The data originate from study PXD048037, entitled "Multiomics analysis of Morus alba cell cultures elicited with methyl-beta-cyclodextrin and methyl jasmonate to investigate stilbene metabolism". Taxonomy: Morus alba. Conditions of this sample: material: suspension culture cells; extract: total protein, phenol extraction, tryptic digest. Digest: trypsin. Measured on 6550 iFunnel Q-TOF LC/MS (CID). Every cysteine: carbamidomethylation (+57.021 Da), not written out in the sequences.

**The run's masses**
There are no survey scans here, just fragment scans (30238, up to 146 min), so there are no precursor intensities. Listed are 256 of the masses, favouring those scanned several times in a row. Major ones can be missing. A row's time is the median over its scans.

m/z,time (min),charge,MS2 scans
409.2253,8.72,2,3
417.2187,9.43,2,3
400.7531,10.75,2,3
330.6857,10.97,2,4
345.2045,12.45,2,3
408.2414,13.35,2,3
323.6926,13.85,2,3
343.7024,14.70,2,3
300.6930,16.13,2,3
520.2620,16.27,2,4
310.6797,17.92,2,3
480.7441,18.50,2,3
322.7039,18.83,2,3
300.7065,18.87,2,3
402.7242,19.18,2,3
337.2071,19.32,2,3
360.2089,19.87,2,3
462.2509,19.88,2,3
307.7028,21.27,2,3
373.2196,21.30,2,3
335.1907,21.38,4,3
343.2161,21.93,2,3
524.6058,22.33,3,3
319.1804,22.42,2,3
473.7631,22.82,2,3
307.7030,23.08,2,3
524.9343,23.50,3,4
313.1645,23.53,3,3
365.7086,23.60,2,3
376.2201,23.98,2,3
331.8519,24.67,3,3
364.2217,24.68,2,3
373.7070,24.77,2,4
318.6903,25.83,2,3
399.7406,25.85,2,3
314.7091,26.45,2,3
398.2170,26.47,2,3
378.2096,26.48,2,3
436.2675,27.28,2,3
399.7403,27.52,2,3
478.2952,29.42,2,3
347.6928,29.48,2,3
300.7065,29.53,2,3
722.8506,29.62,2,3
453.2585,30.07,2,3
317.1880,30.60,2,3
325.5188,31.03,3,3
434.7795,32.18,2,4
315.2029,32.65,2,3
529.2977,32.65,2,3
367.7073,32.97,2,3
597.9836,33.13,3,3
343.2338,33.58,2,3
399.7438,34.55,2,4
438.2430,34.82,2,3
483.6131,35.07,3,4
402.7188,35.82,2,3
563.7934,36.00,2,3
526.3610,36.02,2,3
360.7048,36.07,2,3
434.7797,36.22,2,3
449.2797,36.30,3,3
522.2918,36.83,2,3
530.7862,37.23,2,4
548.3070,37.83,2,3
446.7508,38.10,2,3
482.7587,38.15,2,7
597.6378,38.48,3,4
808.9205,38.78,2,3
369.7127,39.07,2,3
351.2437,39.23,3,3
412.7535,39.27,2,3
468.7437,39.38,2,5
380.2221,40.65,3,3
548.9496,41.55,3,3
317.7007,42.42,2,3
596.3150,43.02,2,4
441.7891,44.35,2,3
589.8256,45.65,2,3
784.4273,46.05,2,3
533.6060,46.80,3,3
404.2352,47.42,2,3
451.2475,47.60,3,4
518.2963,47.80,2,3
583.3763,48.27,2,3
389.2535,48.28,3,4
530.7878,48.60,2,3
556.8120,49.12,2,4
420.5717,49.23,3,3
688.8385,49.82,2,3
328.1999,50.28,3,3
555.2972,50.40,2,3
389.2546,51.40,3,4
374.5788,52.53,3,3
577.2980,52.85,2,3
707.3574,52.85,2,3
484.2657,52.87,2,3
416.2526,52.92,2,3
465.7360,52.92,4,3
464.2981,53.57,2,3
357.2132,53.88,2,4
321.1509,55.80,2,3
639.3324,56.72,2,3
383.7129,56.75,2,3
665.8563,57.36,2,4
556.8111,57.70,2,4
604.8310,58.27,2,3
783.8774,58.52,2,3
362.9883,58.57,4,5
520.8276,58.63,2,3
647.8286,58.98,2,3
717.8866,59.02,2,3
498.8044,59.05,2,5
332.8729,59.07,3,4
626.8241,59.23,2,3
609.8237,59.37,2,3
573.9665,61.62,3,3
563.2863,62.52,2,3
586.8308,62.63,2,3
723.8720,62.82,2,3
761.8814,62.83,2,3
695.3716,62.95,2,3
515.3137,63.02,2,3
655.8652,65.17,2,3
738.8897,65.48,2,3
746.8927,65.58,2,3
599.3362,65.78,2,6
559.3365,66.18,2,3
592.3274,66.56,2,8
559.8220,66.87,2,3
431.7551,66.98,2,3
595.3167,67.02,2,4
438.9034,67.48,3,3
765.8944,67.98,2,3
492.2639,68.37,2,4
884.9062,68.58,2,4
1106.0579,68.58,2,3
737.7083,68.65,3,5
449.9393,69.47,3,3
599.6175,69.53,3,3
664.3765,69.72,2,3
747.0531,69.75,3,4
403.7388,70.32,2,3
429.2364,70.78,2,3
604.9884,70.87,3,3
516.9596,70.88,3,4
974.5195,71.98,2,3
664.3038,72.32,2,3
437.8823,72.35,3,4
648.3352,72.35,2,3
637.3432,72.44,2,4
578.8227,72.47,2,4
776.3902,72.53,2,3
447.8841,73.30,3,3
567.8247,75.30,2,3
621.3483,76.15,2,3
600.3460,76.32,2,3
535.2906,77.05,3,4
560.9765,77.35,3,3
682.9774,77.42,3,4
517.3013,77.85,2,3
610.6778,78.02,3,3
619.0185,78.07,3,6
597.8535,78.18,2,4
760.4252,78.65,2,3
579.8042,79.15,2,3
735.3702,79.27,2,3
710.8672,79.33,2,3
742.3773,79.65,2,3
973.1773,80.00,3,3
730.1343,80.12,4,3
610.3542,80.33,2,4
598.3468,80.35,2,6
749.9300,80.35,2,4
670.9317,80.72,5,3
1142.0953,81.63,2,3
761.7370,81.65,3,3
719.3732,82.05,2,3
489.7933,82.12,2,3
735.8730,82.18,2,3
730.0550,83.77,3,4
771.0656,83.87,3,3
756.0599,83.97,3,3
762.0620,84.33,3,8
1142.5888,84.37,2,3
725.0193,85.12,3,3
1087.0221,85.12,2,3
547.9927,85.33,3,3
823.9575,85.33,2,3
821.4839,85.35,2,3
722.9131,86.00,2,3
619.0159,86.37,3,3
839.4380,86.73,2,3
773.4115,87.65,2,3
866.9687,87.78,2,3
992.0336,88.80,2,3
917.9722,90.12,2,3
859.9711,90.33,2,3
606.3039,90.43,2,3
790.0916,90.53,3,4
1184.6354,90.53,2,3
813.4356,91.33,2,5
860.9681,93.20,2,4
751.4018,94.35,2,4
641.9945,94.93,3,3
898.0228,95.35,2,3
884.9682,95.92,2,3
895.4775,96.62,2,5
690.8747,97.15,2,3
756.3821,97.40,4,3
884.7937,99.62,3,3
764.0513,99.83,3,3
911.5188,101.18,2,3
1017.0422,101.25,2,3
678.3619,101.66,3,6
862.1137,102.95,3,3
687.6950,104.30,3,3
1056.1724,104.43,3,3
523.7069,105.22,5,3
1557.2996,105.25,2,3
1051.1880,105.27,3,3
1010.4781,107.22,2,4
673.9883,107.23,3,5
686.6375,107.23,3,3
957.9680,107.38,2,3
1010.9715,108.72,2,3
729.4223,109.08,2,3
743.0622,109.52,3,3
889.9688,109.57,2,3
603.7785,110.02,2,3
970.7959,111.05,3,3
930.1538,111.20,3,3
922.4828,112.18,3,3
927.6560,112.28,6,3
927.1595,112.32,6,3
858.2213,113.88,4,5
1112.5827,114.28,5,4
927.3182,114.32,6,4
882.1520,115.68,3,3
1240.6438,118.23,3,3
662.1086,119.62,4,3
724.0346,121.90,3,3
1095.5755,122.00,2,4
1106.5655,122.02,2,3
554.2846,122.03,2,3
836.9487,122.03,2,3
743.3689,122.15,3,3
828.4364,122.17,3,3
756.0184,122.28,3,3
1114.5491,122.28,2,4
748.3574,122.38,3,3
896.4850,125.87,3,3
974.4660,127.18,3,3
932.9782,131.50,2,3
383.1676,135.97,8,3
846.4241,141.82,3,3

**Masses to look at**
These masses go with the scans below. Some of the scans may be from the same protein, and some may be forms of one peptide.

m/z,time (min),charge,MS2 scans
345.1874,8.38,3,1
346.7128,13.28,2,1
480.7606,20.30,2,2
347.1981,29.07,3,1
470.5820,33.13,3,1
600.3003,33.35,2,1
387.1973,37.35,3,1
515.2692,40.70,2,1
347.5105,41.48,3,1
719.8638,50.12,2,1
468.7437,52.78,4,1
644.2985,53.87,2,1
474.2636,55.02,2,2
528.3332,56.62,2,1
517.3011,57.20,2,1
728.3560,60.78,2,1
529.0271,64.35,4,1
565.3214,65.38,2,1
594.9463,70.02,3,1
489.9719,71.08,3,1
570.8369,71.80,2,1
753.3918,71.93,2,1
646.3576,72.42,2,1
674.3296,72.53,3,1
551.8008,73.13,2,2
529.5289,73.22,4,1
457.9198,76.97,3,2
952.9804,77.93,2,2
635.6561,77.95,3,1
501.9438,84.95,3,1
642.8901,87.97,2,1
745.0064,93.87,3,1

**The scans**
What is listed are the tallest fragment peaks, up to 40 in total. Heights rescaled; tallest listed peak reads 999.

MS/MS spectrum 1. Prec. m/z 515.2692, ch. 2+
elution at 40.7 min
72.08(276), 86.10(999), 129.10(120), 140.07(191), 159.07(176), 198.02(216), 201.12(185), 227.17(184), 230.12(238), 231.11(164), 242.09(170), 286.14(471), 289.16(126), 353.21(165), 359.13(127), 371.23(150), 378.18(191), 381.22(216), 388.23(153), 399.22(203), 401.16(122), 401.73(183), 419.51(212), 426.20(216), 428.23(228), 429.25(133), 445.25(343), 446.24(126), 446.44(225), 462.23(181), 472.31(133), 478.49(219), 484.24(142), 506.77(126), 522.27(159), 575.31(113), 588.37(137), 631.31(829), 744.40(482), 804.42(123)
What each peak is:
72.08  immonium V
86.10  immonium L/I
227.17  internal LL
286.14  b3
289.16  y2
371.23  a4
381.22  b4-H2O
388.23  y3
399.22  b4
428.23  y4-NH3
429.25  y8++
445.25  y4
506.77  precursor-NH3++
631.31  y6
744.40  y7
Suggested sequence: GDLLDAGVNR - 99%
From: Neutral ceramidase (L484_023621, W9RS01, Morus notabilis)

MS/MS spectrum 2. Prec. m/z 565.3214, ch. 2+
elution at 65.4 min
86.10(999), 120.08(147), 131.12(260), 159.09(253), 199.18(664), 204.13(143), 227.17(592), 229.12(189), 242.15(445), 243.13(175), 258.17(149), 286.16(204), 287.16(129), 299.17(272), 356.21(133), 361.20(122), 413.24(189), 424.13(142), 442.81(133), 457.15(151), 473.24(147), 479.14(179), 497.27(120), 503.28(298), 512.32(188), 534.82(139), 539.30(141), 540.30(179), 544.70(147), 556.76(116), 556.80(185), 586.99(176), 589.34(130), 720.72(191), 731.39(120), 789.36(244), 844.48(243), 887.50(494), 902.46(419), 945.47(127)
What each peak is:
86.10  immonium L/I
120.08  immonium F
242.15  b2
299.17  b3
512.32  a6
540.30  b6
589.34  y5
887.50  y9
Suggested sequence: IQGIGAGFIPR via the M+1 peak - 25%; else IQ[Deamidated]GIGAGFIPR - 5%; else something else - 70%
The 1 Da shift has two readings: isotope or deamidation.
From: Cysteine synthase (L484_020384, W9RQQ6, Morus notabilis), if the peptide is right

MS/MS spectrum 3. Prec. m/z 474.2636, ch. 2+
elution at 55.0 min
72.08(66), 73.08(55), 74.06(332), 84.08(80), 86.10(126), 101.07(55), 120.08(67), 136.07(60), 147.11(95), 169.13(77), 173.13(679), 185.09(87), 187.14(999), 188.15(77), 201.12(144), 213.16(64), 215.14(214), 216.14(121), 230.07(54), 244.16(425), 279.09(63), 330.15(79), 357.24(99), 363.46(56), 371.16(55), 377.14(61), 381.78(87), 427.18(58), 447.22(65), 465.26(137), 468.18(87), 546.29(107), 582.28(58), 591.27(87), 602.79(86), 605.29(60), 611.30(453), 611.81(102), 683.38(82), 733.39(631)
What each peak is:
74.06  a1
84.08  immonium K-NH3
86.10  immonium L/I
120.08  immonium F
147.11  y1
187.14  a2
188.15  a2 isotope
215.14  b2
244.16  y2
377.14  internal DNF
427.18  b4-NH3
465.26  precursor-H2O++
591.27  b5
733.39  y6
Suggested sequence: TLDNFIPK - 95%
From: Eukaryotic translation initiation factor 3 subunit J (L484_007913, W9R339, Morus notabilis)

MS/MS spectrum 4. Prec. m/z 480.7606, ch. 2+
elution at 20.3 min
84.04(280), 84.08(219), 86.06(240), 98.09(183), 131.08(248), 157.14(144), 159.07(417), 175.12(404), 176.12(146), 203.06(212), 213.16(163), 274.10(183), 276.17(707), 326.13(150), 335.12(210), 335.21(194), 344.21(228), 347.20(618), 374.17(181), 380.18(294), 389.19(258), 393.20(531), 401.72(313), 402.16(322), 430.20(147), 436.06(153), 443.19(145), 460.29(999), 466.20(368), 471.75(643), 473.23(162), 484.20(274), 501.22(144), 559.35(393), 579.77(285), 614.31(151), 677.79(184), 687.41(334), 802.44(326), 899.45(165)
What each peak is:
84.04  immonium Q-NH3
131.08  a2
159.07  b2
175.12  y1
203.06  internal SD
213.16  internal VL
274.10  b3
276.17  y2
335.21  y6-H2O++
344.21  y6++
347.20  y3
374.17  a4
401.72  y7++
402.16  b4
460.29  y4
471.75  precursor-H2O++
484.20  b5-NH3
501.22  b5
559.35  y5
614.31  b6
687.41  y6
802.44  y7
Suggested sequence: ASDQVLATR - 99%
From: Ran-specific GTPase-activating protein 2 (L484_019435, W9S4T9, Morus notabilis)

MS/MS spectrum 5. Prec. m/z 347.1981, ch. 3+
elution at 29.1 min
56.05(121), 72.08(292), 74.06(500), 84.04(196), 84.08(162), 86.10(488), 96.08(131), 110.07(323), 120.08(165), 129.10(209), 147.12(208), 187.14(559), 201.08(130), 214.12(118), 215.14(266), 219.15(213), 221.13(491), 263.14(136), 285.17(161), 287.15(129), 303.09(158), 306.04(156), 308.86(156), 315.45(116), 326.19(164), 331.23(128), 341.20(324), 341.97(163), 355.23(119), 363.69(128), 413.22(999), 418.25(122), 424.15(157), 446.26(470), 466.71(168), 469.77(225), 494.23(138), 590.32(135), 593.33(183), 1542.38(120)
What each peak is:
72.08  immonium V
74.06  y1++
84.04  immonium E-H2O
84.08  immonium K-NH3
86.10  immonium L/I
110.07  immonium H
147.12  y1
187.14  a2
215.14  b2
341.20  precursor-H2O+++
363.69  y6++
413.22  y7++
469.77  y8++
Suggested sequence: TLVHELAEK - 30%; else something else - 70%
From: Carboxypeptidase (L484_013154, W9RBM8, Morus notabilis), if the peptide is right

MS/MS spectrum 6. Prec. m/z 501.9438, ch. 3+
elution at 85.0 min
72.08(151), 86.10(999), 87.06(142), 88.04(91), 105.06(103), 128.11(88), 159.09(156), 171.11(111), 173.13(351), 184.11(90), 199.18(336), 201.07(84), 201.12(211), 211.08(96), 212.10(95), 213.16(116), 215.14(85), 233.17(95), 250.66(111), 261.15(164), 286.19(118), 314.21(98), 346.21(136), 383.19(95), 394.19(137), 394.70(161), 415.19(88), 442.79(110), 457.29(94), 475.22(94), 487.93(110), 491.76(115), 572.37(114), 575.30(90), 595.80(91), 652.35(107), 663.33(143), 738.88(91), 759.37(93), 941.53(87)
What each peak is: no assignments
Suggested sequence: no confident match

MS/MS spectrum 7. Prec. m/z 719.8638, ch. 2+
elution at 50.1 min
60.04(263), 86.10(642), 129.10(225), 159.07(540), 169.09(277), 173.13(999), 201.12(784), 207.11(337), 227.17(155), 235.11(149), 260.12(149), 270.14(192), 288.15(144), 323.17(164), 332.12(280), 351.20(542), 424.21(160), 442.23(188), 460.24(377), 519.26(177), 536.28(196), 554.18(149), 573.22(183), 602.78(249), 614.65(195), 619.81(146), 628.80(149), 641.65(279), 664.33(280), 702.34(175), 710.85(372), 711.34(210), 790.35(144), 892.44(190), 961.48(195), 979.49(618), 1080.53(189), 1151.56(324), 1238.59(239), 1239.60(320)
What each peak is:
86.10  immonium L/I
173.13  a2
201.12  b2
270.14  b3-H2O
351.20  y3
442.23  b5-H2O
460.24  b5
519.26  y5-NH3
536.28  y5
619.81  y12++
664.33  y6
710.85  precursor-H2O++
711.34  precursor-NH3++
892.44  y8
961.48  y9-H2O
979.49  y9
1080.53  y10
1151.56  y11
1238.59  y12
1239.60  y12 isotope
Suggested sequence: SLSATSDLQNAGFK - 99%
From: Rhodanese domain-containing protein (L484_026666, W9SMZ2, Morus notabilis)

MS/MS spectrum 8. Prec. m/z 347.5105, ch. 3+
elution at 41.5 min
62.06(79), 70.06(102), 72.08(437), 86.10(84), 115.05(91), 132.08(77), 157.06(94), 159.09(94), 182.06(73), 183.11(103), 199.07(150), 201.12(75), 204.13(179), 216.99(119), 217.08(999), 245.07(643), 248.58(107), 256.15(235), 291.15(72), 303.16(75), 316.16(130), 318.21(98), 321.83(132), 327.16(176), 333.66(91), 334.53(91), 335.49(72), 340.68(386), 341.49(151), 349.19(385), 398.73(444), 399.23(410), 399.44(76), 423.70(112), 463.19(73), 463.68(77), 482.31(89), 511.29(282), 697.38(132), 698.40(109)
What each peak is:
72.08  immonium V
86.10  immonium L/I
204.13  y2
217.08  a2
245.07  b2
256.15  y5++
316.16  a3
340.68  y6-NH3++
349.19  y6++
398.73  y7++
511.29  y5
697.38  y6
Suggested sequence: DEVWGHLGK - 90%
From: Protein decapping 5 (L484_022940, W9QTF9, Morus notabilis)

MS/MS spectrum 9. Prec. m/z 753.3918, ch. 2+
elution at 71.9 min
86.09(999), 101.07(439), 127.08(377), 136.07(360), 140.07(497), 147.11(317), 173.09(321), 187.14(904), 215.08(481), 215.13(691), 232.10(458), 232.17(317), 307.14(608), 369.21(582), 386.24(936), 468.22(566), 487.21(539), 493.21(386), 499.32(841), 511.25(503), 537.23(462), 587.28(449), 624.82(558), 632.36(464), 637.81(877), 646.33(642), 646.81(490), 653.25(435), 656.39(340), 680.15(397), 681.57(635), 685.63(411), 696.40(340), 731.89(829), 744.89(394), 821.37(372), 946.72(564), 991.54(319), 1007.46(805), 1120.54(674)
What each peak is:
86.09  immonium L/I
187.14  a2
307.14  y2
369.21  b3-NH3
386.24  b3
493.21  y4
499.32  b4
637.81  y10-NH3++
646.33  y10++
744.89  precursor-NH3++
821.37  y7
1007.46  y8
1120.54  y9
Suggested sequence: TIK[Carbamyl]LWNTLGECK - 80%; else [Carbamyl]-TIKLWNTLGECK - 10%
Localization is not certain.
From: RACK1-like protein (A0A192GQJ1, Morus notabilis)

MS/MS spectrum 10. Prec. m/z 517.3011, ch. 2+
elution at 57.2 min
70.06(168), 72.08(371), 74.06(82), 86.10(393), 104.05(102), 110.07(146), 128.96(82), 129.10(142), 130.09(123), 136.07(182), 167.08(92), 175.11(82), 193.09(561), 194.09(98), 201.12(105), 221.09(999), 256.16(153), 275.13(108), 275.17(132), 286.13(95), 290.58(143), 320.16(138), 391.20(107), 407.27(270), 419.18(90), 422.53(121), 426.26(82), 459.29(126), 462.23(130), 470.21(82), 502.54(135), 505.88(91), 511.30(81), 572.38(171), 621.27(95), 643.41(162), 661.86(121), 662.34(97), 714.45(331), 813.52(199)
What each peak is:
72.08  immonium V
86.10  immonium L/I
129.10  y1-H2O
130.09  y1-NH3
136.07  immonium Y
193.09  a2
221.09  b2
275.17  y3
320.16  b3
391.20  b4
407.27  y9++
459.29  y5
462.23  b5
572.38  y6
643.41  y7
714.45  y8
813.52  y9
Suggested sequence: GYVAALALGAK - 90%
From: Putative nitronate monooxygenase (L484_010808, W9SAP4, Morus notabilis)

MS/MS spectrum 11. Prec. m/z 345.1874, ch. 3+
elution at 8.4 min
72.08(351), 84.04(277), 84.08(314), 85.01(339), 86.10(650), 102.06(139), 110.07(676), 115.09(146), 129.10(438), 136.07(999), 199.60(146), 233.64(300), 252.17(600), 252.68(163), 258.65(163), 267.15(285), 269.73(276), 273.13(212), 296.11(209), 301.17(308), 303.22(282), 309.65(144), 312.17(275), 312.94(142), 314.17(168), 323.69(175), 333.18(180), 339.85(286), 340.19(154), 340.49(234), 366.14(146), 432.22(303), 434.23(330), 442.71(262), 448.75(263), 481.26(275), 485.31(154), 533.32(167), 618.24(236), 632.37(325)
What each peak is:
84.04  immonium E-H2O
84.08  immonium K-NH3
86.10  immonium L/I
102.06  immonium E
110.07  immonium H
136.07  immonium Y
252.17  y4++
273.13  a2
303.22  y2
618.24  b5
632.37  y5
Suggested sequence: HYTESLKR - 90%
From: Heat shock protein STI (L484_019004, W9R4M6, Morus notabilis)

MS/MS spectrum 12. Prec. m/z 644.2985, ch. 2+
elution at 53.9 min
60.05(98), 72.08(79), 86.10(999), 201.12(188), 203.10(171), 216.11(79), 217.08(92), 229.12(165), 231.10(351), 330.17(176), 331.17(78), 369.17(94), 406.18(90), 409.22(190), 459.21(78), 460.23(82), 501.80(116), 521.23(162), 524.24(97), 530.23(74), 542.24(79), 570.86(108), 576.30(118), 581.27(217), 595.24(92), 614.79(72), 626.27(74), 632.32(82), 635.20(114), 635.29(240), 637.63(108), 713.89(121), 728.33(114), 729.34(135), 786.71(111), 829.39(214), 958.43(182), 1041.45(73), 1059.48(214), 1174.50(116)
What each peak is:
86.10  immonium L/I
201.12  a2
203.10  internal TE-CO
229.12  b2
231.10  internal TE
330.17  b3
409.22  y3
459.21  b4
521.23  y9-H2O++
524.24  y4
530.23  y9++
542.24  b5-H2O
581.27  y5
635.29  precursor-H2O++
728.33  y6
829.39  y7
958.43  y8
1041.45  y9-H2O
1059.48  y9
1174.50  y10
Suggested sequence: IDTETFGDFSR - 99%
From: Protein decapping 5 (L484_022940, W9QTF9, Morus notabilis)

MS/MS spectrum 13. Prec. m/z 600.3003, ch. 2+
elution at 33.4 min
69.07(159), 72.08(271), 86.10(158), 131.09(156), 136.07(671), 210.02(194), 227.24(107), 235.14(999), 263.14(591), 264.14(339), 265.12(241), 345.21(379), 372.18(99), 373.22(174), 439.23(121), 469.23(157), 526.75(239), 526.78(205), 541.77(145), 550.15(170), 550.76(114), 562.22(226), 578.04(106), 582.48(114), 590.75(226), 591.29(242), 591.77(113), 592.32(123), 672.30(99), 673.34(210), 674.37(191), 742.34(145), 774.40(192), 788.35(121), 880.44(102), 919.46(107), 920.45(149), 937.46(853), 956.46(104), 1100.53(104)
What each peak is:
72.08  immonium V
136.07  immonium Y
235.14  a2
263.14  b2
265.12  internal YT
345.21  y3
469.23  y8++
550.76  y9++
591.29  precursor-H2O++
673.34  y6
774.40  y7
919.46  y8-H2O
920.45  y8-NH3
937.46  y8
1100.53  y9
Suggested sequence: VYYTVDNPTK - 99%
From: NADH-cytochrome b5 reductase (L484_005844, W9QFK6, Morus notabilis)

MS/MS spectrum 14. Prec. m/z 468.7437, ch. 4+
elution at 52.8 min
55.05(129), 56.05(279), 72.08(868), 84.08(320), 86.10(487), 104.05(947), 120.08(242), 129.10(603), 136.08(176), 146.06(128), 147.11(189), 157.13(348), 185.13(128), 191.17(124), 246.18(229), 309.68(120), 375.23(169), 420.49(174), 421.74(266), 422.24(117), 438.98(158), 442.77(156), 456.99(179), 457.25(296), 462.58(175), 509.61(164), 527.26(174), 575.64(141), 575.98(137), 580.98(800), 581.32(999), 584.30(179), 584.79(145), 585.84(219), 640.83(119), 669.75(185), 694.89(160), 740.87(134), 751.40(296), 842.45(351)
What each peak is:
72.08  immonium V
84.08  immonium K-NH3
86.10  immonium L/I
104.05  immonium M
120.08  immonium F
129.10  y1-H2O
147.11  y1
246.18  y2
375.23  y3
421.74  y8++
580.98  y16+++
581.32  y16+++ isotope
585.84  y11++
694.89  y13++
740.87  b14-NH3++
842.45  y8
Suggested sequence: MSQHFASLKPGDVVEVK - 90%
From: NADH-cytochrome b5 reductase (L484_005844, W9QFK6, Morus notabilis)

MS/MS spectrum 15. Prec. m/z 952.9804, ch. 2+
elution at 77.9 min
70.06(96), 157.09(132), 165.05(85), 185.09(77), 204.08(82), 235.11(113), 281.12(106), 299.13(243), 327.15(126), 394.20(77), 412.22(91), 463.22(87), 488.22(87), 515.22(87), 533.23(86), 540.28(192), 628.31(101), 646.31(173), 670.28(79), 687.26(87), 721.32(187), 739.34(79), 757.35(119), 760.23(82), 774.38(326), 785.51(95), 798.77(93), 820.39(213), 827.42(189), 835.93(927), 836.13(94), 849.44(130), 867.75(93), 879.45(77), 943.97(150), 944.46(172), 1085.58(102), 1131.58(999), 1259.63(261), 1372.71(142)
What each peak is:
70.06  immonium P
235.11  b2
281.12  internal PSN-H2O
299.13  internal PSN
412.22  internal PSNL
515.22  b5-H2O
533.23  b5
540.28  internal PSNLQ
628.31  b6-H2O
646.31  b6
721.32  y6
757.35  b7-NH3
774.38  b7
820.39  y7
827.42  y15-NH3++
835.93  y15++
879.45  y16++
943.97  precursor-H2O++
944.46  precursor-NH3++
1085.58  b10
1131.58  y10
1259.63  y11
1372.71  y12
Suggested sequence: FSPSNLQPTIVSASWDR - 90%
From: RACK1-like protein (A0A192GQJ1, Morus notabilis)

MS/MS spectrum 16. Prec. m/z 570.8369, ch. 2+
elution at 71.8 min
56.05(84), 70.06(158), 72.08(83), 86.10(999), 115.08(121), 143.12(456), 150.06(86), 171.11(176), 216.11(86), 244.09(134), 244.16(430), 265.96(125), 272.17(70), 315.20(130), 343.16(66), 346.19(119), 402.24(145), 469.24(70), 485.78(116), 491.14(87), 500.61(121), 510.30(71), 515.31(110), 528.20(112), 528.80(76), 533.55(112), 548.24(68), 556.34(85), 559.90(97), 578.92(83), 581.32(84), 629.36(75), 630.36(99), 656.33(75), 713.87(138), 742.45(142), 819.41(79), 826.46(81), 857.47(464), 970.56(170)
What each peak is:
70.06  immonium P
86.10  immonium L/I
143.12  a2
171.11  b2
244.16  y2
315.20  y3
402.24  y4
485.78  y9++
515.31  y5
629.36  y6
742.45  y7
826.46  b8
857.47  y8
970.56  y9
Suggested sequence: GLIDLNISAPK - 99%
From: ENTH domain-containing protein (L484_019545, W9RS28, Morus notabilis)

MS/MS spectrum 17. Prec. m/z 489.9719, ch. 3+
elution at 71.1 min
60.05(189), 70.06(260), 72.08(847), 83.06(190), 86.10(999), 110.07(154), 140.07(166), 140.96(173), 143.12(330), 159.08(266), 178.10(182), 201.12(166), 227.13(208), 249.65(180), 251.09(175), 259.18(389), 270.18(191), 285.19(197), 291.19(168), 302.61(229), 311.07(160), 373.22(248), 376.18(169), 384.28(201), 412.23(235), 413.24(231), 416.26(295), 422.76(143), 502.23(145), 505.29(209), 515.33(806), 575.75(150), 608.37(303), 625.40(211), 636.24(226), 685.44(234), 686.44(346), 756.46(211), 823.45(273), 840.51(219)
What each peak is:
72.08  immonium V
86.10  immonium L/I
285.19  internal K[Carbamyl]L
412.23  b8-NH3++
416.26  y3
515.33  y4
608.37  b5-NH3
625.40  b5
685.44  y6
756.46  y7
840.51  b8
Suggested sequence: IQK[Carbamyl]LVSAGIVQIR - 70%; else [Carbamyl]-IQKLVSAGIVQIR - 15%; else something else - 15%
Localization is not certain.
From: Heat shock protein STI (L484_019004, W9R4M6, Morus notabilis)

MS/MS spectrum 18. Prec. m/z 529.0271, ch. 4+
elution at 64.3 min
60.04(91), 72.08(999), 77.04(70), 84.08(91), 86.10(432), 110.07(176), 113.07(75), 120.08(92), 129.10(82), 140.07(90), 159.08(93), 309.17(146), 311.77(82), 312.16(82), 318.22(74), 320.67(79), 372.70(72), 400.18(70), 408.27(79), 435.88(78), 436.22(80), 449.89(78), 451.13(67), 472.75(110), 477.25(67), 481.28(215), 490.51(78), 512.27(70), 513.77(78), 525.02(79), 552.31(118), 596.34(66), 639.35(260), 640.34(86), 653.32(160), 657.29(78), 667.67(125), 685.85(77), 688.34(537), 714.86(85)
What each peak is:
60.04  immonium S
72.08  immonium V
84.08  immonium K-NH3
86.10  immonium L/I
110.07  immonium H
120.08  immonium F
318.22  y2
481.28  y3
552.31  y4
639.35  y5
653.32  y11-H2O++
688.34  b14++
Suggested sequence: LGAAHLGLGHFDDAVSAYK[Carbamyl]K - 25%; else LGAAHLGLGHFDDAVSAYKK[Carbamyl] - 10%; else something else - 65%
Localization is not certain.
From: Heat shock protein STI (L484_019004, W9R4M6, Morus notabilis), if the peptide is right

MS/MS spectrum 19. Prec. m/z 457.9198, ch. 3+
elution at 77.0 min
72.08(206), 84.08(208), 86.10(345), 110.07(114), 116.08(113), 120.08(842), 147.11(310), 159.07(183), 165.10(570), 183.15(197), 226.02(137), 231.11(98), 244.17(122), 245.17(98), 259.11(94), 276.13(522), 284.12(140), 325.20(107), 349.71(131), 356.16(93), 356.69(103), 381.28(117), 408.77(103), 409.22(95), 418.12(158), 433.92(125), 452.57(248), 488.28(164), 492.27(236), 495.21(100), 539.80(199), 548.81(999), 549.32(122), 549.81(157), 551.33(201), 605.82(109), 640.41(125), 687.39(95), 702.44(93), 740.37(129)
What each peak is:
72.08  immonium V
86.10  immonium L/I
110.07  immonium H
120.08  immonium F
147.11  y1
244.17  y2
259.11  b2-NH3
276.13  b2
349.71  y6++
492.27  y9++
539.80  y10-H2O++
548.81  y10++
551.33  y5
Suggested sequence: FQIGEVFAHVPK - 99%
From: Putative prefoldin subunit 4 (L484_024566, W9RI55, Morus notabilis)

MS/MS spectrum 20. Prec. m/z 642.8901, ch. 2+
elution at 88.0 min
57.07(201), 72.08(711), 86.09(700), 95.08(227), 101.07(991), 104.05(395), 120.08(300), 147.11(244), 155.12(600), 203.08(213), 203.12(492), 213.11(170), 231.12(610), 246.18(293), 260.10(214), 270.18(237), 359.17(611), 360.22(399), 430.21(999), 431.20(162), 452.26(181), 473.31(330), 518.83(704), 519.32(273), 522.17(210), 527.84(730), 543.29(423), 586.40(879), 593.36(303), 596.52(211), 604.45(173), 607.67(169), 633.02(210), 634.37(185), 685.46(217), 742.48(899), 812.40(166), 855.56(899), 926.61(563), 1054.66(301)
What each peak is:
72.08  immonium V
86.09  immonium L/I
101.07  immonium Q
104.05  immonium M
147.11  y1
203.12  a2
231.12  b2
359.17  b3
360.22  y3
430.21  b4
473.31  y4
519.32  y10-NH3++
527.84  y10++
543.29  b5
586.40  y5
593.36  y11++
634.37  precursor-NH3++
685.46  y6
742.48  y7
855.56  y8
926.61  y9
1054.66  y10
Suggested sequence: VMQALGVLLNVK - 99%
From: Heat shock protein STI (L484_019004, W9R4M6, Morus notabilis)

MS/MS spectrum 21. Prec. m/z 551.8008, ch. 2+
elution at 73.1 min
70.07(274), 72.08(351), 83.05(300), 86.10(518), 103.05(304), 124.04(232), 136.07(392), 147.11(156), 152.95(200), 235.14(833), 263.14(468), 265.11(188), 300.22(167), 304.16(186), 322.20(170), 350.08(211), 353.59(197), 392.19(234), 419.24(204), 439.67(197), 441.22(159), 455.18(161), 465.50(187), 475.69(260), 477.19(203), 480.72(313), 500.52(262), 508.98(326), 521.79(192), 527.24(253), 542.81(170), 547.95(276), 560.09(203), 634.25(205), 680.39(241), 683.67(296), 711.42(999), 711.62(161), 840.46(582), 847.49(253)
What each peak is:
72.08  immonium V
86.10  immonium L/I
136.07  immonium Y
235.14  a2
263.14  b2
392.19  b3
711.42  y5
840.46  y6
Suggested sequence: VYEYILFR - 75%; else something else - 25%
From: Protein decapping 5 (L484_022940, W9QTF9, Morus notabilis), if the peptide is right

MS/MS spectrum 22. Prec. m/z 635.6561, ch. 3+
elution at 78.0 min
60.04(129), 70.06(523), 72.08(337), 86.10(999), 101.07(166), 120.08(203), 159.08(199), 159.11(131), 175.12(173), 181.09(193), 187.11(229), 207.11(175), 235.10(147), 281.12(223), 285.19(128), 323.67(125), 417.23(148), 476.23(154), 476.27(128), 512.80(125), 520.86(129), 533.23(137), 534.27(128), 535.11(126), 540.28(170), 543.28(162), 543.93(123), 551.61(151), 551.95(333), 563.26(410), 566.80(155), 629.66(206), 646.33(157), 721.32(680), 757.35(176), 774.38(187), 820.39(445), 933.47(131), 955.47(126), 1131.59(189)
The same neutral mass as scan 15, in a different charge state and at about the same time. Recurring here: that scan's b2, b5, b6, b7, y6, y7 and y10.
What each peak is:
60.04  immonium S
70.06  immonium P
72.08  immonium V
86.10  immonium L/I
120.08  immonium F
159.08  internal SA
175.12  y1
187.11  internal VS
207.11  a2
235.10  b2
476.23  y3
533.23  b5
540.28  internal PSNLQ
563.26  y4
629.66  precursor-H2O+++
646.33  b6
721.32  y6
757.35  b7-NH3
774.38  b7
820.39  y7
933.47  y8
1131.59  y10
Suggested sequence: FSPSNLQPTIVSASWDR - 99%
From: RACK1-like protein (A0A192GQJ1, Morus notabilis)

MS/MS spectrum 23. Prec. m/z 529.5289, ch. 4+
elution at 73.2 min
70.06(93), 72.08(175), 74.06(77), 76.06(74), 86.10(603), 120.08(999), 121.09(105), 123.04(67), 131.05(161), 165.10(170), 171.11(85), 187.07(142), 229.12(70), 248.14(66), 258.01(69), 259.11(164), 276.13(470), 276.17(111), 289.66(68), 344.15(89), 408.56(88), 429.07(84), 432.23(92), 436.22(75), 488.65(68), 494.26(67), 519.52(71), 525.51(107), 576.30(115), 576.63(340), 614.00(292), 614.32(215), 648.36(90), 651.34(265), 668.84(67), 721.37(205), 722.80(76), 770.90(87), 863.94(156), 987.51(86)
Against scan 19, the neutral mass is about 743.35 Da heavier. Recurring here: that scan's b2. Moved by the same mass, divided by the ion's charge: that scan's y2 to 987.51 (y8 here), y6++ to 721.37 (y12++ here), y9++ to 863.94 (y15++ here).
What each peak is:
70.06  immonium P
72.08  immonium V
86.10  immonium L/I
120.08  immonium F
171.11  internal IG
187.07  internal GE
248.14  a2
259.11  b2-NH3
276.13  b2
276.17  y2
408.56  y10+++
432.23  y11+++
494.26  y8++
576.30  y15+++
614.00  y16+++
721.37  y12++
770.90  y13++
863.94  y15++
987.51  y8
Suggested sequence: FQIGEVFAHVPKEEVETR - 90%
From: Putative prefoldin subunit 4 (L484_024566, W9RI55, Morus notabilis)

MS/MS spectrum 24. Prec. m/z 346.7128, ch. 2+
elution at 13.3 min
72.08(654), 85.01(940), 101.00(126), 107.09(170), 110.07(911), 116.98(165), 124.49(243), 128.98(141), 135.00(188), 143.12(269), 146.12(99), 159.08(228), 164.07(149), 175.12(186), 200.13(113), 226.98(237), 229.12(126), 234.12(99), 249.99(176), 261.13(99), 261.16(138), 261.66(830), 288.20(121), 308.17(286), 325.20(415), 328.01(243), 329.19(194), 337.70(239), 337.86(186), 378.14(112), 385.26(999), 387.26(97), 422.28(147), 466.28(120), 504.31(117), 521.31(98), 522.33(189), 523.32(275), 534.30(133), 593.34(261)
What each peak is: no assignments
Suggested sequence: no confident match

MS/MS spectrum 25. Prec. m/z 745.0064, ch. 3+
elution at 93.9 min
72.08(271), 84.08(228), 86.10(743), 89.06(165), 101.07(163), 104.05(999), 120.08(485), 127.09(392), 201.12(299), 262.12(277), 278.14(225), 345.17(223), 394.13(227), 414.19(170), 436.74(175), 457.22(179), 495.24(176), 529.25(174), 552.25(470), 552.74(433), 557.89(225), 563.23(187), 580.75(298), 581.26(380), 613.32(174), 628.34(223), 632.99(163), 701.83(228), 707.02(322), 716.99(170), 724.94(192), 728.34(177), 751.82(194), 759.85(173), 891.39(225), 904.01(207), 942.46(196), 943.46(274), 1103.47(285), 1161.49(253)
What each peak is:
86.10  immonium L/I
104.05  immonium M
120.08  immonium F
201.12  a2
529.25  b4
552.25  y8++
580.75  y9++
581.26  y9++ isotope
728.34  y5
759.85  y13++
891.39  y6
942.46  b8
1103.47  y8
Suggested sequence: DLEK[Carbamyl]WGGLMGPDYNYFER - 35%; else something else - 65%
From: PLAT domain-containing protein (L484_003952, W9RJ27, Morus notabilis), if the peptide is right

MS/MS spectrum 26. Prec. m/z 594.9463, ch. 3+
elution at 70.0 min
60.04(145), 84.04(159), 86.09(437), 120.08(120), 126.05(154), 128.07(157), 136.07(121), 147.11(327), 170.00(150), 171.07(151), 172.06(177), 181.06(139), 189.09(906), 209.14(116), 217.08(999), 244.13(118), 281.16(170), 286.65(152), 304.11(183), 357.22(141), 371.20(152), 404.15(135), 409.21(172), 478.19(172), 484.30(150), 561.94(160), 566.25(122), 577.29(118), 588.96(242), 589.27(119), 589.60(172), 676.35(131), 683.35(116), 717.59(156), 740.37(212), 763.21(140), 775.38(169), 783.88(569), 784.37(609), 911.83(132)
What each peak is:
86.09  immonium L/I
120.08  immonium F
136.07  immonium Y
147.11  y1
189.09  a2
217.08  b2
304.11  b3
371.20  y3
484.30  y4
589.27  precursor-NH3+++
589.60  precursor-NH3+++ isotope
740.37  y12++
783.88  y13++
Suggested sequence: SESDFQEYAELISHK - 90%
From: Eukaryotic translation initiation factor 3 subunit J (L484_007913, W9R339, Morus notabilis)

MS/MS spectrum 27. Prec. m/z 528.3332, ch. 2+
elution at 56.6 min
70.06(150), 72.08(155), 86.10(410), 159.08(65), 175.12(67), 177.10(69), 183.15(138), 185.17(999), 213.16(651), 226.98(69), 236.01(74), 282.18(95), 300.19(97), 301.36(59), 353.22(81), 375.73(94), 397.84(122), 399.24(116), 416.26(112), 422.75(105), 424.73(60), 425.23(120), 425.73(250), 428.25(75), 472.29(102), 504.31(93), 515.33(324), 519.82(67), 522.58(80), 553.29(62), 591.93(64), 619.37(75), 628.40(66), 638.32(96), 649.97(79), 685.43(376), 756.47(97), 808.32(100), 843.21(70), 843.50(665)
What each peak is:
72.08  immonium V
86.10  immonium L/I
159.08  internal SA
175.12  y1
185.17  a2
213.16  b2
282.18  b3-H2O
300.19  b3
353.22  b4-H2O
416.26  y3
428.25  b5
515.33  y4
519.82  precursor-NH3++
685.43  y6
756.47  y7
843.50  y8
Suggested sequence: LVSAGIVQIR - 99%
From: Heat shock protein STI (L484_019004, W9R4M6, Morus notabilis)

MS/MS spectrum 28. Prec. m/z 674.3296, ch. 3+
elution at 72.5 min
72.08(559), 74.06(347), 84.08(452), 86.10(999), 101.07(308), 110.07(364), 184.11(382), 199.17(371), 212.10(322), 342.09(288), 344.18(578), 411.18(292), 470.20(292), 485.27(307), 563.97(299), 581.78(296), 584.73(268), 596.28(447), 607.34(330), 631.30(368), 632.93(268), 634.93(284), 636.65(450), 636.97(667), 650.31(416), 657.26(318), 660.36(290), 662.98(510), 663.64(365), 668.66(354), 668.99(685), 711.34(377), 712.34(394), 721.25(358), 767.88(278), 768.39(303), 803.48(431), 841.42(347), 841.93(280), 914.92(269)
What each peak is:
72.08  immonium V
74.06  immonium T
84.08  immonium K-NH3
86.10  immonium L/I
101.07  immonium Q
184.11  a2
212.10  b2
411.18  y6++
470.20  b4-NH3
596.28  y10++
668.66  precursor-NH3+++
668.99  precursor-NH3+++ isotope
711.34  y12++
767.88  y13++
768.39  y13++ isotope
841.42  y14++
914.92  b16-H2O++
Suggested sequence: NPQFLTEVLSACNKEDR - 90%
From: Rhodanese domain-containing protein (L484_026666, W9SMZ2, Morus notabilis)

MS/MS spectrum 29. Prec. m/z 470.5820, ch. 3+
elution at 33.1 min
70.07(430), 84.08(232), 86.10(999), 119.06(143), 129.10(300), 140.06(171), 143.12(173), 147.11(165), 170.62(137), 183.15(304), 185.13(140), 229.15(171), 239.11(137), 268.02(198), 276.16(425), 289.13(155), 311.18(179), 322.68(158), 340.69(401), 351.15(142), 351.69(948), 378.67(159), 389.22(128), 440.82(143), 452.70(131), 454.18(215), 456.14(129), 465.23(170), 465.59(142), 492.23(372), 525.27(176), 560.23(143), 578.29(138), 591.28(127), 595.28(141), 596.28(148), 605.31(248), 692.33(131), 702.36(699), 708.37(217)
What each peak is:
70.07  immonium P
86.10  immonium L/I
129.10  y1-H2O
147.11  y1
276.16  y2
351.69  y6++
492.23  y4
595.28  b5
605.31  y5
702.36  y6
708.37  b6
Suggested sequence: IQHESIPLSEEK - 99%
From: Proton pump-interactor 1 (L484_011324, W9QMM9, Morus notabilis)

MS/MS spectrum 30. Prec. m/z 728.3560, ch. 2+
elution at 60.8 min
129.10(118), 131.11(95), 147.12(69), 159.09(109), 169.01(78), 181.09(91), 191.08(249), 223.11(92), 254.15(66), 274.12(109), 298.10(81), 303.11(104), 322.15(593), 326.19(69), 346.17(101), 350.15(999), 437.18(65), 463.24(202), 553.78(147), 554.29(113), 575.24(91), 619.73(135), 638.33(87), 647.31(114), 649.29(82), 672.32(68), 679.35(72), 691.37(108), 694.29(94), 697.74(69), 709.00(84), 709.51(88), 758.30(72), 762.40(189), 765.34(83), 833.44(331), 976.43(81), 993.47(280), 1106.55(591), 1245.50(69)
What each peak is:
147.12  y1
159.09  immonium W
322.15  a2
350.15  b2
463.24  b3
553.78  y10++
691.37  y6
694.29  b5
762.40  y7
765.34  b6
833.44  y8
976.43  y9-NH3
993.47  y9
1106.55  y10
Suggested sequence: YWLCAATENSIK - 99%
From: RACK1-like protein (A0A192GQJ1, Morus notabilis)

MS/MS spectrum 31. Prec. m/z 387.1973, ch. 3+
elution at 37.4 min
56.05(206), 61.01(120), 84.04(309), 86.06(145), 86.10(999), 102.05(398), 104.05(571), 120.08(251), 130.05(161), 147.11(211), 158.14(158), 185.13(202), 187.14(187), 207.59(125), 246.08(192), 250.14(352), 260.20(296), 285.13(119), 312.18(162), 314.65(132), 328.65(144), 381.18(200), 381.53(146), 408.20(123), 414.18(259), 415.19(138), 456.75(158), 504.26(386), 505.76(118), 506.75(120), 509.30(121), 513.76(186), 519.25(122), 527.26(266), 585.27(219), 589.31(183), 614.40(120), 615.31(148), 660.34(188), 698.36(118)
What each peak is:
84.04  immonium E-H2O
86.10  immonium L/I
102.05  immonium E
120.08  immonium F
147.11  y1
260.20  y2
285.13  b2
328.65  b5++
381.18  precursor-H2O+++
414.18  b3
504.26  y4
506.75  y8++
527.26  b4
615.31  y5-H2O
Suggested sequence: FHELEDEIK - 90%
From: Putative prefoldin subunit 4 (L484_024566, W9RI55, Morus notabilis)

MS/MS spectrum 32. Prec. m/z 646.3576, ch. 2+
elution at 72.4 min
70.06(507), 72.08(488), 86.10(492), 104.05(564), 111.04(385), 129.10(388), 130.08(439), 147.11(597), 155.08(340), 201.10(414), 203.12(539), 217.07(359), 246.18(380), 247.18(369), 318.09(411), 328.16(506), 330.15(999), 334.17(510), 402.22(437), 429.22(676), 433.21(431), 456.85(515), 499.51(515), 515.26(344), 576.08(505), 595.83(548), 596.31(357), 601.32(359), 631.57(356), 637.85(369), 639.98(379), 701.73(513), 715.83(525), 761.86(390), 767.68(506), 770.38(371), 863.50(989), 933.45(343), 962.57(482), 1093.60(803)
What each peak is:
70.06  immonium P
72.08  immonium V
86.10  immonium L/I
104.05  immonium M
130.08  y1-NH3
147.11  y1
246.18  y2
330.15  b3
429.22  b4
595.83  y10++
637.85  precursor-NH3++
863.50  y7
933.45  b8
962.57  y8
1093.60  y9
Suggested sequence: TPMVYLNNIVK - 99%
From: Cysteine synthase (L484_020384, W9RQQ6, Morus notabilis)

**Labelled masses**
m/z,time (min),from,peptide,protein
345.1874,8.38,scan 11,HYTESLKR,Heat shock protein STI (W9R4M6)
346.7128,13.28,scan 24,unknown,-
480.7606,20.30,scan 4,ASDQVLATR,Ran-specific GTPase-activating protein 2 (W9S4T9)
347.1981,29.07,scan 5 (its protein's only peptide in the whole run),TLVHELAEK (only a guess),"Carboxypeptidase (W9RBM8), if the peptide is right (rests on one peptide)"
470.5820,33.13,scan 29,IQHESIPLSEEK,Proton pump-interactor 1 (W9QMM9)
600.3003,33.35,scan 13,VYYTVDNPTK,NADH-cytochrome b5 reductase (W9QFK6)
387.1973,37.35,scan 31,FHELEDEIK,Putative prefoldin subunit 4 (W9RI55)
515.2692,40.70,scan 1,GDLLDAGVNR,Neutral ceramidase (W9RS01)
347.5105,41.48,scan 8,DEVWGHLGK,Protein decapping 5 (W9QTF9)
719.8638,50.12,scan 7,SLSATSDLQNAGFK,Rhodanese domain-containing protein (W9SMZ2)
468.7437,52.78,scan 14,MSQHFASLKPGDVVEVK,NADH-cytochrome b5 reductase (W9QFK6)
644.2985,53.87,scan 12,IDTETFGDFSR,Protein decapping 5 (W9QTF9)
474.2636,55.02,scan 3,TLDNFIPK,Eukaryotic translation initiation factor 3 subunit J (W9R339)
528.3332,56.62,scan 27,LVSAGIVQIR,Heat shock protein STI (W9R4M6)
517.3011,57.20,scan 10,GYVAALALGAK,Putative nitronate monooxygenase (W9SAP4)
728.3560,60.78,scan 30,YWLCAATENSIK,RACK1-like protein (A0A192GQJ1)
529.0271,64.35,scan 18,LGAAHLGLGHFDDAVSAYK[Carbamyl]K (only a guess),"Heat shock protein STI (W9R4M6), if the peptide is right"
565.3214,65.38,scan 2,IQGIGAGFIPR via the M+1 peak (only a guess),"Cysteine synthase (W9RQQ6), if the peptide is right"
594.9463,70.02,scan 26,SESDFQEYAELISHK,Eukaryotic translation initiation factor 3 subunit J (W9R339)
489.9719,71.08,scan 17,IQK[Carbamyl]LVSAGIVQIR (site uncertain),Heat shock protein STI (W9R4M6)
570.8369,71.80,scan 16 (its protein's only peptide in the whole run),GLIDLNISAPK,ENTH domain-containing protein (W9RS28) (rests on one peptide)
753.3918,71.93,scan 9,TIK[Carbamyl]LWNTLGECK (site uncertain),RACK1-like protein (A0A192GQJ1)
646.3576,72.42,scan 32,TPMVYLNNIVK,Cysteine synthase (W9RQQ6)
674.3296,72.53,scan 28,NPQFLTEVLSACNKEDR,Rhodanese domain-containing protein (W9SMZ2)
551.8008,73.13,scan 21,VYEYILFR (uncertain),"Protein decapping 5 (W9QTF9), if the peptide is right"
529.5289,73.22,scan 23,FQIGEVFAHVPKEEVETR,Putative prefoldin subunit 4 (W9RI55)
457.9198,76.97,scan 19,FQIGEVFAHVPK,Putative prefoldin subunit 4 (W9RI55)
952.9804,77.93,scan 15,FSPSNLQPTIVSASWDR,RACK1-like protein (A0A192GQJ1)
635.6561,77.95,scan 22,FSPSNLQPTIVSASWDR,RACK1-like protein (A0A192GQJ1)
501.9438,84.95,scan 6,unknown,-
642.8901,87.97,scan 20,VMQALGVLLNVK,Heat shock protein STI (W9R4M6)
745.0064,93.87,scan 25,DLEK[Carbamyl]WGGLMGPDYNYFER (only a guess),"PLAT domain-containing protein (W9RJ27), if the peptide is right"

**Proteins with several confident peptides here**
- Scans 3 and 26: 2 peptides of Eukaryotic translation initiation factor 3 subunit J (L484_007913, W9R339, Morus notabilis). These scans cover residues 110-132 of its 219 residues.
- Scans 7 and 28: 2 peptides of Rhodanese domain-containing protein (L484_026666, W9SMZ2, Morus notabilis). These scans cover residues 78-94 and 105-118 of its 144 residues.
- Scans 8 and 12: 2 peptides of Protein decapping 5 (L484_022940, W9QTF9, Morus notabilis). These scans cover residues 462-470 and 534-544 of its 586 residues. Scan 21 may belong here too.
- Scans 9, 15, 22 and 30: 3 peptides of RACK1-like protein (A0A192GQJ1, Morus notabilis). These scans cover residues 129-140, 160-176 and 250-261 of its 330 residues.
- Scans 11, 17, 20 and 27: 4 peptides of Heat shock protein STI (L484_019004, W9R4M6, Morus notabilis). These scans cover residues 180-191, 407-414 and 562-574 of its 574 residues. Scan 18 may belong here too.
- Scans 13 and 14: 2 peptides of NADH-cytochrome b5 reductase (L484_005844, W9QFK6, Morus notabilis). These scans cover residues 175-191 and 266-275 of its 344 residues.
- Scans 19, 23 and 31: 3 peptides of Putative prefoldin subunit 4 (L484_024566, W9RI55, Morus notabilis). These scans cover residues 60-68 and 94-111 of its 157 residues.